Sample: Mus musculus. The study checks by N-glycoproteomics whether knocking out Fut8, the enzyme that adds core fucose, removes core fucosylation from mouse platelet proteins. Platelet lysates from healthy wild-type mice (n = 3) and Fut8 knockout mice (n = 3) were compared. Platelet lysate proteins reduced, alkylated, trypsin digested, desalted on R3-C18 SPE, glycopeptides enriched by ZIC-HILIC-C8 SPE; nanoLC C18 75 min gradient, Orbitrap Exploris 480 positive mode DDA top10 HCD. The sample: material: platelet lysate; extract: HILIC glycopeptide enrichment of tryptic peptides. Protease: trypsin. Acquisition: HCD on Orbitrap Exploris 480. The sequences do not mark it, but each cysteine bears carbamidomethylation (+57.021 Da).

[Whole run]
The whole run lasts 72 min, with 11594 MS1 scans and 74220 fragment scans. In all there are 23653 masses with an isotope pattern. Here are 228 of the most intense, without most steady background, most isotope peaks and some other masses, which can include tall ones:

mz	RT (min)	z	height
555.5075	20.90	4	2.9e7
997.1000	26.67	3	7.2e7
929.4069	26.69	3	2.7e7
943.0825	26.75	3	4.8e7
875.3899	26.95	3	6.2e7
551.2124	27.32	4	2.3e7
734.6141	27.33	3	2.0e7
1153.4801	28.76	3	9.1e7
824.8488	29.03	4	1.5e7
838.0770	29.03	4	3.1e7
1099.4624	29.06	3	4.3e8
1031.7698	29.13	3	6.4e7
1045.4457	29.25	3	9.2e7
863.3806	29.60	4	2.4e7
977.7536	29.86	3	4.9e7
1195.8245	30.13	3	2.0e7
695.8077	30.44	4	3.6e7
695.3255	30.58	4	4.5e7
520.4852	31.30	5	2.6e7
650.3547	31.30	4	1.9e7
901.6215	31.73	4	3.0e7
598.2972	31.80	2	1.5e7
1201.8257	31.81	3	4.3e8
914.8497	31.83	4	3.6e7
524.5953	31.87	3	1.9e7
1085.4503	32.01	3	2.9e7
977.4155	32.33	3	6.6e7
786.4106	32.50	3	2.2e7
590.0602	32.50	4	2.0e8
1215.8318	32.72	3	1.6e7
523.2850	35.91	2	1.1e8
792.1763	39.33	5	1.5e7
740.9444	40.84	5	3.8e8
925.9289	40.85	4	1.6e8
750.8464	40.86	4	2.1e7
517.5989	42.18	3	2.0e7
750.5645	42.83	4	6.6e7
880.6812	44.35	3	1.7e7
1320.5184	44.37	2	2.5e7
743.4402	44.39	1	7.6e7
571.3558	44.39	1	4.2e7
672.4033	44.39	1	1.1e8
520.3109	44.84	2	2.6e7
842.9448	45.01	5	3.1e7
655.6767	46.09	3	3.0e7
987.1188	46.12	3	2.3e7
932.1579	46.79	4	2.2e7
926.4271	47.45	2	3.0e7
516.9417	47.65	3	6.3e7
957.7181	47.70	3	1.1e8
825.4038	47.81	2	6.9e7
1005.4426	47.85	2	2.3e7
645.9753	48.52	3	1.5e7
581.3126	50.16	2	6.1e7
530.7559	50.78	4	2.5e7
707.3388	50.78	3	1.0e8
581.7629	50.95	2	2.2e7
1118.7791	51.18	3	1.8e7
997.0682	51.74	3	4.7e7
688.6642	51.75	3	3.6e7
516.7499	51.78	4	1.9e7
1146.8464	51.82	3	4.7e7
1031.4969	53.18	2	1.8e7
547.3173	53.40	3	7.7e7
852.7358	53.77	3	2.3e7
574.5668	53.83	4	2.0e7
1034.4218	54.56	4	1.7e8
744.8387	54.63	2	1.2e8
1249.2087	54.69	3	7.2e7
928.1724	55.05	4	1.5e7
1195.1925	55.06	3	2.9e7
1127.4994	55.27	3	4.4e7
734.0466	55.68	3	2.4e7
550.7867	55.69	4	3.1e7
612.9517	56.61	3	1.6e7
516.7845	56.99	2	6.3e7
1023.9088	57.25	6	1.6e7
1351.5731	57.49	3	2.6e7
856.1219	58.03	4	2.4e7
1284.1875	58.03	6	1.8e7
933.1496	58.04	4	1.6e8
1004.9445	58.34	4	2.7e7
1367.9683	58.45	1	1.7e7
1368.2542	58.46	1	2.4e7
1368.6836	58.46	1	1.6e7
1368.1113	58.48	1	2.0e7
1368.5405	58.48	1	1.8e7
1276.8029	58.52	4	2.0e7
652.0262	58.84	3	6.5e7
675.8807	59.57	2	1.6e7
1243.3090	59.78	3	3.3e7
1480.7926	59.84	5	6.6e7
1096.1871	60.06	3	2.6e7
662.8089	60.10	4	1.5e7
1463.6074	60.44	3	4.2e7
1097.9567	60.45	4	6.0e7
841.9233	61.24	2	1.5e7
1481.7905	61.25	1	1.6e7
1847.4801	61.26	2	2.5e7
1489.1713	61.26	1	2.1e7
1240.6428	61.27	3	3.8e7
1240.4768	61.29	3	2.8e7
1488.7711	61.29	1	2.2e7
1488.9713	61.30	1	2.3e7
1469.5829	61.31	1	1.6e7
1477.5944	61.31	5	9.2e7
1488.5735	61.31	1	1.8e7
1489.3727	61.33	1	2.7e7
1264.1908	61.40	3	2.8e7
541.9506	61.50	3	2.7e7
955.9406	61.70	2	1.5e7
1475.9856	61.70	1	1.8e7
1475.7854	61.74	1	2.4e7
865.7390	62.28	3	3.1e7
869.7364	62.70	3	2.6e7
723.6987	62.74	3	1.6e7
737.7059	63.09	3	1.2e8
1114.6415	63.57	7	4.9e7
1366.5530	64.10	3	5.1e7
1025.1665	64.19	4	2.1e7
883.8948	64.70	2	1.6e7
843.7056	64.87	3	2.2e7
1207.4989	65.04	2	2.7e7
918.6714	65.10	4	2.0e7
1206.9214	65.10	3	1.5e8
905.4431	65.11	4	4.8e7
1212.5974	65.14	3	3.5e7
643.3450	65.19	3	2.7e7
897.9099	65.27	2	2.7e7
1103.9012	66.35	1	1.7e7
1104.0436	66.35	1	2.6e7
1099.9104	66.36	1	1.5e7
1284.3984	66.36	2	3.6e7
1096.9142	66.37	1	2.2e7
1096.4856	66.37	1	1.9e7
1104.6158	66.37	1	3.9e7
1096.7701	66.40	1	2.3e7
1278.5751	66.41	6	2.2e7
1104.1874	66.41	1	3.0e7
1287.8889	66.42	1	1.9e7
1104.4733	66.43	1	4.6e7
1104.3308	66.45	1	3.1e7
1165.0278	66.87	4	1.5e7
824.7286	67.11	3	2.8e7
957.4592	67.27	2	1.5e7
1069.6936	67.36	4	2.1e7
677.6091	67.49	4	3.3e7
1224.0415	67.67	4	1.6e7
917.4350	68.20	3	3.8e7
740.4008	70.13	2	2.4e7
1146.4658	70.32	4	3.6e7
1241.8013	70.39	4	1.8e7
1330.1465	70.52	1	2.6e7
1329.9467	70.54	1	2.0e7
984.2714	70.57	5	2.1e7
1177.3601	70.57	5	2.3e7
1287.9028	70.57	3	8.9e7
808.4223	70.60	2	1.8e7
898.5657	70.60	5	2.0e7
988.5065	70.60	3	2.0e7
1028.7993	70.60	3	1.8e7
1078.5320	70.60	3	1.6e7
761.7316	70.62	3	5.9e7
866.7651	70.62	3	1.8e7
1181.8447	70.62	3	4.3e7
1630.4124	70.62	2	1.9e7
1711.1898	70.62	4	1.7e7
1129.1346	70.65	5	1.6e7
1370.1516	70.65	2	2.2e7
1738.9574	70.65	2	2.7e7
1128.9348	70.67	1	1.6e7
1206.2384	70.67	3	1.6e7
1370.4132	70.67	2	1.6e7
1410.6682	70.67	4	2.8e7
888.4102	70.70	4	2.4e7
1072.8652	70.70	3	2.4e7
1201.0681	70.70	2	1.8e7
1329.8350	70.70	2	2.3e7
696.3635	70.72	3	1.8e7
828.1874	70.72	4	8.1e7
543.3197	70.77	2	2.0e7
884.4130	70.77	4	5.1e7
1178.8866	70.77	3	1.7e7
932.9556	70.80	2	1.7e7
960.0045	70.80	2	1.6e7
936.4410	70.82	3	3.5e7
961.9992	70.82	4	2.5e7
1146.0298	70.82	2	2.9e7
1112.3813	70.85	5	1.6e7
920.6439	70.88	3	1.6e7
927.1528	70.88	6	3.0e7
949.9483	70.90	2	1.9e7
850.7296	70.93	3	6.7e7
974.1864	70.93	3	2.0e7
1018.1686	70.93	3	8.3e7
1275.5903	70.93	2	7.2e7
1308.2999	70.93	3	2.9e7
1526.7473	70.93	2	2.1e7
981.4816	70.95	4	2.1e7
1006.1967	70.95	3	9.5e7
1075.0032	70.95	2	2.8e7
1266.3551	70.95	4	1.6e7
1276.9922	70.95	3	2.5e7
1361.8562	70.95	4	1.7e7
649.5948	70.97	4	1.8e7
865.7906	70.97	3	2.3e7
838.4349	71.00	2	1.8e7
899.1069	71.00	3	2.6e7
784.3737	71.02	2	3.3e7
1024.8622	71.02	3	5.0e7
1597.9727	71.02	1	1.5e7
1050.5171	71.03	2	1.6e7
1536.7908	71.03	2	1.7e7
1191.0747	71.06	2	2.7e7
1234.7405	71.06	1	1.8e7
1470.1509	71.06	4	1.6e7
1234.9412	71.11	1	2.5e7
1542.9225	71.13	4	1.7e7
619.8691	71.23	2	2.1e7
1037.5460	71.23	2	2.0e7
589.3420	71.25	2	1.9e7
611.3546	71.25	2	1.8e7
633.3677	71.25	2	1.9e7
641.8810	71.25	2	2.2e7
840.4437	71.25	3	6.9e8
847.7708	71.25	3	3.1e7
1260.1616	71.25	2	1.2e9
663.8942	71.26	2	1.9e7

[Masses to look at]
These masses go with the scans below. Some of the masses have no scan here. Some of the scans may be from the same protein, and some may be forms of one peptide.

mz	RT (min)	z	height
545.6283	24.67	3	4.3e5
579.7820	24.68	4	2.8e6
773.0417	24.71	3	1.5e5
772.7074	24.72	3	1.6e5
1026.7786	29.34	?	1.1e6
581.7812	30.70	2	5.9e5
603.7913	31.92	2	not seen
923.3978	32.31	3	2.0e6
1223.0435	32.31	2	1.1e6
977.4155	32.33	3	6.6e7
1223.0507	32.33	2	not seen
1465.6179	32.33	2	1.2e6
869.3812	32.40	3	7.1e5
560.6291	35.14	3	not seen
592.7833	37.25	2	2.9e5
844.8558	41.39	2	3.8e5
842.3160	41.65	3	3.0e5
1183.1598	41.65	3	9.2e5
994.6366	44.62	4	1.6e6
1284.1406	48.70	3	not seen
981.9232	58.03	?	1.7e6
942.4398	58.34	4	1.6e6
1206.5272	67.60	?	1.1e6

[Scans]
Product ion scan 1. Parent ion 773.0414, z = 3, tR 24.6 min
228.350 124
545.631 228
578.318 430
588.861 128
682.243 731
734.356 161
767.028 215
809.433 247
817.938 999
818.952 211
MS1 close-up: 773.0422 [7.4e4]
Ions assigned: {"y(10)++": 578.32, "y(14)++": 817.94, "b(7)": 682.24, "y(14)-NH3++": 809.43, "parent-NH3+++": 767.03}
Interpretation: DEAGHGDPRPEPRPTQSVQSR via the M+1 peak
Match confidence: possible
Protein: Serine/threonine-protein kinase TAO3 (Taok3, Q8BYC6), if the peptide is right

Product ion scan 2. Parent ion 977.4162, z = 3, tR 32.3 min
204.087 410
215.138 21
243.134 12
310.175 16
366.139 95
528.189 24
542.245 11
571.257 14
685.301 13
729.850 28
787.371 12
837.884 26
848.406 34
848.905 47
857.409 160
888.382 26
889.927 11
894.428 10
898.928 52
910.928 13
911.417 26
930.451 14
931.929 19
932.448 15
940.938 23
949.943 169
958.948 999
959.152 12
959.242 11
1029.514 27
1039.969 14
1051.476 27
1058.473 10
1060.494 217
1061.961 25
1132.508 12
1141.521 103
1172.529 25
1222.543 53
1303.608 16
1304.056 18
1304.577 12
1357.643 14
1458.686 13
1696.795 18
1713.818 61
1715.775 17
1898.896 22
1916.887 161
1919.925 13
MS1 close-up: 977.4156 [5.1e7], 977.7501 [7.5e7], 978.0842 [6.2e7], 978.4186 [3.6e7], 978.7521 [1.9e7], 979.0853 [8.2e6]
Ions assigned: {"y(2) +YK": 310.18, "y(4) +CT": 571.26, "y(5) +N": 685.30, "b(2) +EL": 243.13, "b(9)": 930.45, "b(10) +V": 1029.51, "b(12) +NC": 1303.61, "b(5)-H2O": 542.25, "a(2)": 215.14, "HexNAc": 204.09, "HexHexNAc": 366.14, "Hex2HexNAc": 528.19, "Y0++": 857.41, "Y1++": 958.95, "Y2++": 1060.49, "Y3++": 1141.52, "Y4++": 1222.54, "Y0": 1713.82, "Y1": 1916.89}
Interpretation: ELTDTGKNAVN(HexNAc2Hex5)CTYK
Match confidence: probable
Protein: Integrin beta-3 (Itgb3, O54890)

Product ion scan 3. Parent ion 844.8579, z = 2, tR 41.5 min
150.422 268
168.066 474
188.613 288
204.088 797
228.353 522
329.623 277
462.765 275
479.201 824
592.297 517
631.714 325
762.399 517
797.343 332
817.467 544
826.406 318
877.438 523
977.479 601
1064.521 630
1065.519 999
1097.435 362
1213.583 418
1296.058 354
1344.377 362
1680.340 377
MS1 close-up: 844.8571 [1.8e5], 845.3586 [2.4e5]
Ions assigned: {"y(4)": 479.20, "y(5) +L": 592.30, "y(7) +GL": 762.40, "y(9) +TN": 977.48, "y(10) +S": 1064.52, "b(10)": 1097.44}
Interpretation: TDTCM(ox)STNGLLCSGR
Match confidence: probable
Protein: Integrin beta-3 (Itgb3, O54890)

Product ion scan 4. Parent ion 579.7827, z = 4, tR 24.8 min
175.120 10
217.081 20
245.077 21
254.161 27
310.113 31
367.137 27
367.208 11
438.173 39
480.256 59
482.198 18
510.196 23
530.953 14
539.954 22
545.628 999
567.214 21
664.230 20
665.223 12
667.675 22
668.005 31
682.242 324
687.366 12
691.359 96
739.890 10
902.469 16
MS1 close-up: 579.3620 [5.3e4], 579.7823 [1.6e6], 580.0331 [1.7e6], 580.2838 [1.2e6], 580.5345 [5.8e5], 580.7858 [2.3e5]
Ions assigned: {"y(1) +R": 175.12, "y(8)": 902.47, "y(12)++": 691.36, "y(14)+++ +PR": 545.63, "y(18)+++": 667.68, "b(2) +DE": 245.08, "b(5) +AGH": 510.20, "b(6) +G": 567.21, "b(7) +D": 682.24, "b(7)-H2O": 664.23, "a(2)": 217.08, "a(5)": 482.20, "int PR": 254.16, "int HGD": 310.11, "int GHGD": 367.14, "int PRPE": 480.26, "y(18)+++ M+1": 668.01}
Interpretation: DEAGHGDPRPEPRPTQSVQSR
Match confidence: probable
Protein: Serine/threonine-protein kinase TAO3 (Taok3, Q8BYC6)

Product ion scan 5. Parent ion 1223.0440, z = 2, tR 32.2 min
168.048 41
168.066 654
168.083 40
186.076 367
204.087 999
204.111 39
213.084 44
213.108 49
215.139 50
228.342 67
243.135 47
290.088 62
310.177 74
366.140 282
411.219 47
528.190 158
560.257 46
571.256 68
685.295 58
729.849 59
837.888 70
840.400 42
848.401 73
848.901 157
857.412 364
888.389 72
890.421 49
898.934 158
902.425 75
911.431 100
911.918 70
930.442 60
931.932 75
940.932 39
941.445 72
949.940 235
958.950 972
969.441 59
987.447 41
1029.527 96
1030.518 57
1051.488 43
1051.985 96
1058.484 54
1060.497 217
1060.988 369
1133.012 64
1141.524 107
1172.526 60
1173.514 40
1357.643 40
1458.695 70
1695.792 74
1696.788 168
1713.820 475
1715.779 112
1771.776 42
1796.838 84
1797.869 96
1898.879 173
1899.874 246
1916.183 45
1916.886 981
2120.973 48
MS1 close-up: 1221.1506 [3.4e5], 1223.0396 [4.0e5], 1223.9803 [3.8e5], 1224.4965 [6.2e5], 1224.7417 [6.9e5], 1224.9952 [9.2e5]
Ions assigned: {"y(2) +YK": 310.18, "y(3) +T": 411.22, "y(4) +C": 571.26, "y(5) +N": 685.30, "y(8) +NAV": 969.44, "b(2) +EL": 243.14, "b(5) +TDT": 560.26, "b(9)": 930.44, "b(10) +V": 1029.53, "a(2)": 215.14, "HexNAc-2H2O": 168.07, "HexNAc-H2O": 186.08, "HexNAc": 204.09, "HexHexNAc": 366.14, "Hex2HexNAc": 528.19, "Y0++": 857.41, "Y1++": 958.95, "Y2++": 1060.50, "Y3++": 1141.52, "Y0": 1713.82, "Y1": 1916.89}
Interpretation: ELTDTGKNAVN(HexNAc2Hex2)CTYK via the M+1 peak
Match confidence: probable
Protein: Integrin beta-3 (Itgb3, O54890)

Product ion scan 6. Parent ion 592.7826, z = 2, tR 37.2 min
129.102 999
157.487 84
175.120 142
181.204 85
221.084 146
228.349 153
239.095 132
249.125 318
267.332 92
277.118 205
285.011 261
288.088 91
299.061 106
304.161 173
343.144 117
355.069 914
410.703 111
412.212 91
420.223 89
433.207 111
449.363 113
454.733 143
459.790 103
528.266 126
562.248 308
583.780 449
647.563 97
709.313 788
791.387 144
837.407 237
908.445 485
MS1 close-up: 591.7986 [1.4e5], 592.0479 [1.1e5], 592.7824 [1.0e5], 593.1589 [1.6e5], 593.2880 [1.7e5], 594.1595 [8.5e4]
Ions assigned: {"y(1) +R": 175.12, "y(2) +E": 304.16, "y(3) +E": 433.21, "y(4) +E": 562.25, "y(5) +F": 709.31, "y(6) +K": 837.41, "y(7) +A": 908.45, "y(7)++": 454.73, "y(8)++ +F": 528.27, "b(2) +EF": 277.12, "y(6)-NH3++": 410.70, "a(2)": 249.13, "parent-H2O++": 583.78}
Interpretation: EFAKFEEER
Match confidence: confident
Protein: Integrin beta-3 (Itgb3, O54890)

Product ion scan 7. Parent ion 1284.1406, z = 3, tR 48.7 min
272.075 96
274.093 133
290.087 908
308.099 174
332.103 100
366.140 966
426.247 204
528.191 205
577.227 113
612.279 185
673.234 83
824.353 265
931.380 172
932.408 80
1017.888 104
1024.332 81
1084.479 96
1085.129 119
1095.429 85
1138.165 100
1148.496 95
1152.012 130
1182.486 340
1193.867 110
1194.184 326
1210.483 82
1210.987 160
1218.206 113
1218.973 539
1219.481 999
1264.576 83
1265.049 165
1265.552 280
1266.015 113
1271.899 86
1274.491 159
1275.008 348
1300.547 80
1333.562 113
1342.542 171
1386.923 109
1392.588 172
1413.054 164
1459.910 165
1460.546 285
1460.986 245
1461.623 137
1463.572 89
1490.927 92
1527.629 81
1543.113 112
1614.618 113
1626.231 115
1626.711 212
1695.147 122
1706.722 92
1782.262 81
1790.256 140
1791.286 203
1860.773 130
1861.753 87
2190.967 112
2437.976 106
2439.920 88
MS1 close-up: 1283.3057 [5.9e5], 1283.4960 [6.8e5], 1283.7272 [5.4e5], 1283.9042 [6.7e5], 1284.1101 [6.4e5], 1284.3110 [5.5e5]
Ions assigned: {"y(5)": 612.28, "y(7) +PD": 824.35, "y(10) +PTC": 1182.49, "y(11) +C": 1342.54, "y(15)": 1860.77, "y(21)++": 1218.97, "y(24)++ +CVQ(deam)": 1413.05, "y(28)++": 1614.62, "b(3) +GNC": 332.10, "b(9)": 1024.33, "y(21)-NH3++": 1210.48, "y(22)-H2O++": 1274.49, "y(22)-NH3++": 1275.01, "int PGSYGD": 577.23, "y(21)-NH3++ M+1": 1210.99, "y(21)++ M+1": 1219.48}
Interpretation: GNCECGSCVCVQ(deam)PGSYGDTCEKCPTCPDACSFK via the M+2 peak
Match confidence: probable
Protein: Integrin beta-3 (Itgb3, O54890)

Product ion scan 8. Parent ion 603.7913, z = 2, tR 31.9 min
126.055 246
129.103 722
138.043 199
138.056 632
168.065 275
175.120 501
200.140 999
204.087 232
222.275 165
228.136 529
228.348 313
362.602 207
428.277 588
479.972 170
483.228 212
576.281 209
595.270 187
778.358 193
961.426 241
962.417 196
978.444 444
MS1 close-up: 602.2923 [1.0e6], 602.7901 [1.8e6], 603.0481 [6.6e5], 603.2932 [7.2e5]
Ions assigned: no ion series assigned
Interpretation: not identified

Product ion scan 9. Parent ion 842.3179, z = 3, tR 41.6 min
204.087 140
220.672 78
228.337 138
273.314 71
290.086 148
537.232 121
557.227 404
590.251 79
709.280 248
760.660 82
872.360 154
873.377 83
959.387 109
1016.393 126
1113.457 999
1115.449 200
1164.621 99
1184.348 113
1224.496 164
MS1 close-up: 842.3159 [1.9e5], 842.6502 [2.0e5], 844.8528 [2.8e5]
Ions assigned: {"y(4)": 537.23, "y(6) +GD": 709.28, "y(7) +Y": 872.36, "y(8) +S": 959.39, "y(9) +G": 1016.39, "y(10) +P": 1113.46, "y(10)++": 557.23, "b(10)": 1184.35, "y(11)-NH3": 1224.50}
Interpretation: GNCECGSCVCVQPGSYGDTCEK via the M+1 peak
Match confidence: probable
Protein: Integrin beta-3 (Itgb3, O54890)

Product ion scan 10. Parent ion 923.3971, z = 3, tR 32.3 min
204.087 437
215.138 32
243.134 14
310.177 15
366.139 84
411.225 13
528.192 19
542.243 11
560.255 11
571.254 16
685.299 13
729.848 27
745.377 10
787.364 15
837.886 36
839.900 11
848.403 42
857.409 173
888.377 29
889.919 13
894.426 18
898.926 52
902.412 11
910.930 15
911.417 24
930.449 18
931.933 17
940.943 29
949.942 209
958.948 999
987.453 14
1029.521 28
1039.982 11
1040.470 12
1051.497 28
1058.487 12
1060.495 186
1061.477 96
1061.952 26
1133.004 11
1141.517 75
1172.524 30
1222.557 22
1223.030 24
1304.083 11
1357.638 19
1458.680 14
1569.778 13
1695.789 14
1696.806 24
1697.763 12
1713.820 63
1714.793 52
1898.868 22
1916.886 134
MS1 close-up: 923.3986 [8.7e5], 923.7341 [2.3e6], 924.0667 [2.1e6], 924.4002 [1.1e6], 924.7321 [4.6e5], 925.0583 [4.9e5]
Ions assigned: {"y(2) +YK": 310.18, "y(3) +T": 411.23, "y(4) +C": 571.25, "y(5) +N": 685.30, "b(2) +EL": 243.13, "b(5) +TDT": 560.26, "b(7) +GK": 745.38, "b(9) +NA": 930.45, "b(10) +V": 1029.52, "b(5)-H2O": 542.24, "a(2)": 215.14, "HexNAc": 204.09, "HexHexNAc": 366.14, "Hex2HexNAc": 528.19, "Y0++": 857.41, "Y1++": 958.95, "Y2++": 1060.50, "Y3++": 1141.52, "Y0": 1713.82, "Y1": 1916.89}
Interpretation: ELTDTGKNAVN(HexNAc2Hex4)CTYK
Match confidence: probable
Protein: Integrin beta-3 (Itgb3, O54890)

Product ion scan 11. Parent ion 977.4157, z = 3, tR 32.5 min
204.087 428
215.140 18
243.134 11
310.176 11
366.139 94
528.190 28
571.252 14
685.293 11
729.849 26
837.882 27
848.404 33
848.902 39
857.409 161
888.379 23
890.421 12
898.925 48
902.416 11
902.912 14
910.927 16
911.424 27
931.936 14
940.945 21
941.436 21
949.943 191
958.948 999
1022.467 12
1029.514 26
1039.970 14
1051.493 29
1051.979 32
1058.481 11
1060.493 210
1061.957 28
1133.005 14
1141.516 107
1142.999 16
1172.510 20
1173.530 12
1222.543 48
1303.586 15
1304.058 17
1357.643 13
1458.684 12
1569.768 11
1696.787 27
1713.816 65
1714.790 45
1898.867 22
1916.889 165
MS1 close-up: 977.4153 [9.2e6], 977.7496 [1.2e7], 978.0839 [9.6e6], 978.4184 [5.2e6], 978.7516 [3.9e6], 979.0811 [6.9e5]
Ions assigned: {"y(2) +YK": 310.18, "y(4) +CT": 571.25, "y(5) +N": 685.29, "b(2) +EL": 243.13, "b(10)": 1029.51, "b(12) +NC": 1303.59, "a(2)": 215.14, "HexNAc": 204.09, "HexHexNAc": 366.14, "Hex2HexNAc": 528.19, "Y0++": 857.41, "Y1++": 958.95, "Y2++": 1060.49, "Y3++": 1141.52, "Y4++": 1222.54, "Y0": 1713.82, "Y1": 1916.89}
Interpretation: ELTDTGKNAVN(HexNAc2Hex5)CTYK
Match confidence: probable
Protein: Integrin beta-3 (Itgb3, O54890)

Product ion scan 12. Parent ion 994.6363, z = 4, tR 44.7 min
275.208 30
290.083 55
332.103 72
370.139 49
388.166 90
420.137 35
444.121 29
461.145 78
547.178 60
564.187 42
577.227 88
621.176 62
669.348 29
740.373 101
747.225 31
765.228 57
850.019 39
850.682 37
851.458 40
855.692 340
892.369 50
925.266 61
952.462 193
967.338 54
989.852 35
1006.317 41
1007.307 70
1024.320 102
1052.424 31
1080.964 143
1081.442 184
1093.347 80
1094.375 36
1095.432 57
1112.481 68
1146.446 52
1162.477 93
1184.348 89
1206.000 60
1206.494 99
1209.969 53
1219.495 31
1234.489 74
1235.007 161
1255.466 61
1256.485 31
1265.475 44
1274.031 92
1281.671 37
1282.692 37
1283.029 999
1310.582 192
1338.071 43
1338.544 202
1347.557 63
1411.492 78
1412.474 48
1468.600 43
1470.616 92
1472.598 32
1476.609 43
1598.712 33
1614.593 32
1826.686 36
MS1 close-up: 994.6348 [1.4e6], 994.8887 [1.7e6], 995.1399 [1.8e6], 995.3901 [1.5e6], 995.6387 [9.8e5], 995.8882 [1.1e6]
Ions assigned: {"y(2) +KK": 275.21, "y(5) +CSF": 669.35, "y(6) +A": 740.37, "y(8) +PD": 952.46, "y(9) +C": 1112.48, "y(11) +PT": 1310.58, "y(12) +C": 1470.62, "y(13) +K": 1598.71, "y(17)++": 1052.42, "y(18)++ +G": 1080.96, "y(19)++ +Y": 1162.48, "y(20)++ +S": 1206.00, "y(21)++ +G": 1234.49, "y(22)++ +P": 1283.03, "y(22)+++": 855.69, "y(25)++ +CVQ": 1476.61, "b(3) +GNC": 332.10, "b(4) +E": 461.15, "b(5) +C": 621.18, "b(7) +GS": 765.23, "b(8) +C": 925.27, "b(9) +V": 1024.32, "b(10) +C": 1184.35, "b(12) +VQ": 1411.49, "y(22)-H2O++": 1274.03, "y(23)-H2O++": 1338.07, "y(23)-NH3++": 1338.54, "b(4)-NH3": 444.12, "b(7)-H2O": 747.23, "b(9)-H2O": 1006.32, "b(9)-NH3": 1007.31, "int CE": 290.08, "int CVQ": 388.17, "int CVC": 420.14, "int PGSYGD": 577.23, "y(20)++ M+1": 1206.49}
Interpretation: GNCECGSCVCVQPGSYGDTCEKCPTCPDACSFKK
Match confidence: confident
Protein: Integrin beta-3 (Itgb3, O54890)

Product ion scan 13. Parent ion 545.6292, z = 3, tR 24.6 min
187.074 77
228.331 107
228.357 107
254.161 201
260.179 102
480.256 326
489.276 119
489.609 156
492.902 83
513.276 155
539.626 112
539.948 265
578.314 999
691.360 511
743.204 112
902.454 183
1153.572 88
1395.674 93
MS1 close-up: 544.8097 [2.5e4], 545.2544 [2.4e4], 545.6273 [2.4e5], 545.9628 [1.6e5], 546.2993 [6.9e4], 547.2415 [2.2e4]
Ions assigned: {"y(4)": 489.28, "y(10)++": 578.31, "y(12)++ +PE": 691.36, "y(13)+++ +R": 513.28, "b(2) +PR": 254.16, "b(4) +PE": 480.26, "parent-H2O+++": 539.63, "parent-NH3+++": 539.95}
Interpretation: PRPEPRPTQSVQSR
Match confidence: probable
Protein: Serine/threonine-protein kinase TAO3 (Taok3, Q8BYC6)

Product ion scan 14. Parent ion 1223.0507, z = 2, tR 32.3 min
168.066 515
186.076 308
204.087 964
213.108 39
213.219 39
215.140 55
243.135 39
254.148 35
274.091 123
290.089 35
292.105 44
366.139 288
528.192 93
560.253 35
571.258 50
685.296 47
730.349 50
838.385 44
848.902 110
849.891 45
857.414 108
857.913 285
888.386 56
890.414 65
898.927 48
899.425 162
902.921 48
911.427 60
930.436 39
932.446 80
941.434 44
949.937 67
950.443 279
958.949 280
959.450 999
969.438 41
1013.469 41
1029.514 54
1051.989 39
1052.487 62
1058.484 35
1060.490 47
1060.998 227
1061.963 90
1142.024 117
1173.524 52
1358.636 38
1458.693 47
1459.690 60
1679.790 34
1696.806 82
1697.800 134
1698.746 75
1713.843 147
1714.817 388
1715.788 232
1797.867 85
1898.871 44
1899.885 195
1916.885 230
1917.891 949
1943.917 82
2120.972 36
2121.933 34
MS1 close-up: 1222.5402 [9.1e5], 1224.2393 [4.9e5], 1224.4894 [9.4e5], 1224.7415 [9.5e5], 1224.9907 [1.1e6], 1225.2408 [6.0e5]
Ions assigned: {"y(4)": 571.26, "y(5) +N": 685.30, "y(8) +NAV": 969.44, "b(2) +EL": 243.14, "b(5) +TDT": 560.25, "b(9)": 930.44, "b(10) +V": 1029.51, "y(7)-NH3": 838.39, "a(2)": 215.14, "HexNAc-2H2O": 168.07, "HexNAc-H2O": 186.08, "HexNAc": 204.09, "HexHexNAc": 366.14, "Hex2HexNAc": 528.19, "Y0++": 857.41, "Y1++": 958.95, "Y2++": 1060.49, "Y1": 1916.89}
Interpretation: ELTDTGKNAVNCTYK, glycosylated (about 730 Da of glycan, composition uncertain), taking the precursor as the M+1 isotope peak
Match confidence: probable
Protein: Integrin beta-3 (Itgb3, O54890)

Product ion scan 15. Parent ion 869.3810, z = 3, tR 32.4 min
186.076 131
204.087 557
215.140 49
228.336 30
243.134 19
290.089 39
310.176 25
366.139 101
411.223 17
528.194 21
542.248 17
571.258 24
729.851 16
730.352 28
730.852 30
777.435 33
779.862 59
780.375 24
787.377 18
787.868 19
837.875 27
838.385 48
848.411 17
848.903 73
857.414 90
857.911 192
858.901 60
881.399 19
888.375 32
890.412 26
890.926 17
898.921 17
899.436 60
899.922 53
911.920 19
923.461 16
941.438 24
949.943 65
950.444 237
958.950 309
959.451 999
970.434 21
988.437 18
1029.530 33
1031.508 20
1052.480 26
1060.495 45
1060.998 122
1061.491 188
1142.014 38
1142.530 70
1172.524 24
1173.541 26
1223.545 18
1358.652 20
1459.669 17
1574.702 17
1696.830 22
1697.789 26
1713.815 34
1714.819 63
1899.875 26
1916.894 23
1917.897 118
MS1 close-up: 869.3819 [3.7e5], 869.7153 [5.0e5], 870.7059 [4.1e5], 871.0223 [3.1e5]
Ions assigned: {"y(2) +YK": 310.18, "y(3) +T": 411.22, "y(4) +C": 571.26, "b(2) +EL": 243.13, "b(10)": 1029.53, "y(7)-NH3": 838.39, "b(5)-H2O": 542.25, "a(2)": 215.14, "HexNAc-H2O": 186.08, "HexNAc": 204.09, "HexHexNAc": 366.14, "Hex2HexNAc": 528.19, "Y0++": 857.41, "Y1++": 958.95, "Y2++": 1060.50, "Y0": 1713.82, "Y1": 1916.89, "Y0 M+1": 1714.82}
Interpretation: ELTDTGKNAVN(HexNAc2Hex3)CTYK
Match confidence: probable
Protein: Integrin beta-3 (Itgb3, O54890)

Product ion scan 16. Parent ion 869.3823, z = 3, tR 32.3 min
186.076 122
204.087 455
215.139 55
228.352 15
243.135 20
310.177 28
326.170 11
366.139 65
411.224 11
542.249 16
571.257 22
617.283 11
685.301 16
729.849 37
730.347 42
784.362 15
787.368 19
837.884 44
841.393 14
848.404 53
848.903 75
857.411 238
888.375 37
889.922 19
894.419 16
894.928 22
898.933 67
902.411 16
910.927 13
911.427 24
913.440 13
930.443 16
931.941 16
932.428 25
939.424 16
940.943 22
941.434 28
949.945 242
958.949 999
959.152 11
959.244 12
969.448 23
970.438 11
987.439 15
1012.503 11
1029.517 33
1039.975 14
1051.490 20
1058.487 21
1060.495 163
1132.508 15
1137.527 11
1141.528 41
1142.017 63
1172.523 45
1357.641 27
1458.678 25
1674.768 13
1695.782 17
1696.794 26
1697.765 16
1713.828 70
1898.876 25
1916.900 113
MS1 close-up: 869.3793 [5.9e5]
Ions assigned: {"y(2) +YK": 310.18, "y(3) +T": 411.22, "y(4) +C": 571.26, "y(5) +N": 685.30, "y(6) +V": 784.36, "y(8) +NA": 969.45, "b(2) +EL": 243.14, "b(6)": 617.28, "b(9) +KNA": 930.44, "b(10) +V": 1029.52, "y(10)-NH3": 1137.53, "b(3)-H2O": 326.17, "b(5)-H2O": 542.25, "b(8)-H2O": 841.39, "b(9)-NH3": 913.44, "b(10)-NH3": 1012.50, "a(2)": 215.14, "HexNAc-H2O": 186.08, "HexNAc": 204.09, "HexHexNAc": 366.14, "Y0++": 857.41, "Y1++": 958.95, "Y2++": 1060.50, "Y3++": 1141.53, "Y0": 1713.83, "Y1": 1916.90}
Interpretation: ELTDTGKNAVN(HexNAc2Hex3)CTYK
Match confidence: probable
Protein: Integrin beta-3 (Itgb3, O54890)

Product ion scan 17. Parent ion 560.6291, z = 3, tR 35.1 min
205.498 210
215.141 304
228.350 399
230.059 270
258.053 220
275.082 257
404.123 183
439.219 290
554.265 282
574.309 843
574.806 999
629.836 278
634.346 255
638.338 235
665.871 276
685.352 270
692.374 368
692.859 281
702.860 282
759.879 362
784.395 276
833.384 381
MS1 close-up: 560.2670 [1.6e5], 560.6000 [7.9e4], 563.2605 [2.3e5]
Ions assigned: no ion series assigned
Interpretation: no reliable match

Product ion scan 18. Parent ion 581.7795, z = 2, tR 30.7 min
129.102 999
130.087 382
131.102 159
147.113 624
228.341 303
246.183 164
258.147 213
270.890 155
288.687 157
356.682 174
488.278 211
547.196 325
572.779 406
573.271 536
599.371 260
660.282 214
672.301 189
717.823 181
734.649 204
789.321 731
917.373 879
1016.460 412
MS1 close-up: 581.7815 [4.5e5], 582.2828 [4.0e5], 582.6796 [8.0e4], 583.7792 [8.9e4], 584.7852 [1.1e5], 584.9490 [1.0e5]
Ions assigned: {"y(1) +K": 147.11, "y(2) +V": 246.18, "b(4)": 547.20, "b(5) +I": 660.28, "b(6) +E": 789.32, "b(7) +Q": 917.37, "b(8) +V": 1016.46, "y(1)-H2O": 129.10, "y(1)-NH3": 130.09, "parent-H2O++": 572.78, "parent-NH3++": 573.27}
Interpretation: CRDDIEQVK
Match confidence: confident
Protein: Integrin beta-3 (Itgb3, O54890)

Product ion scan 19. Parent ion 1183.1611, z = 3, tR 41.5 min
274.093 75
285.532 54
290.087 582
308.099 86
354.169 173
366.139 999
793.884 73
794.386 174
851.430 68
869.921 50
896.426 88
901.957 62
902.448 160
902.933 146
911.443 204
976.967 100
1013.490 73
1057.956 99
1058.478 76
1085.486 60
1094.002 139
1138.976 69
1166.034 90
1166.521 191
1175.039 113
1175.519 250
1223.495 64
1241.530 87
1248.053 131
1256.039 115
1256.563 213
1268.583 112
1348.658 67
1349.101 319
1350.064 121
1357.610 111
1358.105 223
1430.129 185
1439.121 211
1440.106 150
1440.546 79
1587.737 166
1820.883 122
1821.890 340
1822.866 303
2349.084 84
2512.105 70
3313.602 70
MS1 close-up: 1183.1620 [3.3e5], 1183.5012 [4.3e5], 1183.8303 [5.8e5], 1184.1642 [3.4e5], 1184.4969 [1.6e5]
Ions assigned: no ion series assigned
Interpretation: no peptide assigned

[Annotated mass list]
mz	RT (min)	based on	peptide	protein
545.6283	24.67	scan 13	PRPEPRPTQSVQSR	Taok3
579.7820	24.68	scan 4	DEAGHGDPRPEPRPTQSVQSR	Taok3
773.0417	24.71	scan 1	DEAGHGDPRPEPRPTQSVQSR via the M+1 peak (uncertain)	Taok3, if the peptide is right
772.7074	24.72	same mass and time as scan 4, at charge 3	DEAGHGDPRPEPRPTQSVQSR	Taok3
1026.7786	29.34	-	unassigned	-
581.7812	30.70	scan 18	CRDDIEQVK	Itgb3
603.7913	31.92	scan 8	unassigned	-
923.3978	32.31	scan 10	ELTDTGKNAVN(HexNAc2Hex4)CTYK	Itgb3
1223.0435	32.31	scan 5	ELTDTGKNAVN(HexNAc2Hex2)CTYK via the M+1 peak	Itgb3
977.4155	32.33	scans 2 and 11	ELTDTGKNAVN(HexNAc2Hex5)CTYK	Itgb3
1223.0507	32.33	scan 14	ELTDTGKNAVNCTYK with an N-glycan of about 730 Da, composition not settled, taking the precursor as the M+1 isotope peak	Itgb3
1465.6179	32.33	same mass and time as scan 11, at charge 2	ELTDTGKNAVN(HexNAc2Hex5)CTYK	Itgb3
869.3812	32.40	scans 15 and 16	ELTDTGKNAVN(HexNAc2Hex3)CTYK	Itgb3
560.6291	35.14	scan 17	unassigned	-
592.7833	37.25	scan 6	EFAKFEEER	Itgb3
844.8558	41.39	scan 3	TDTCM(ox)STNGLLCSGR	Itgb3
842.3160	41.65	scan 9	GNCECGSCVCVQPGSYGDTCEK via the M+1 peak	Itgb3
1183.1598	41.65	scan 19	unassigned	-
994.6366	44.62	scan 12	GNCECGSCVCVQPGSYGDTCEKCPTCPDACSFKK	Itgb3
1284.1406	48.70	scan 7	GNCECGSCVCVQ(deam)PGSYGDTCEKCPTCPDACSFK via the M+2 peak	Itgb3
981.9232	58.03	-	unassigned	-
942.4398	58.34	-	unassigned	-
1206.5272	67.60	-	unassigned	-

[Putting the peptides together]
- Scans 2, 3, 5, 6, 7, 9, 10, 11, 12, 14, 15, 16 and 18: 7 peptides of Integrin beta-3 (Itgb3, O54890). These scans cover residues 589-637, 660-683 and 751-759 of its 787 residues.
- Scans 4 and 13: 2 peptides of Serine/threonine-protein kinase TAO3 (Taok3, Q8BYC6). These scans cover residues 405-425 of its 898 residues. Scan 1 may belong here too.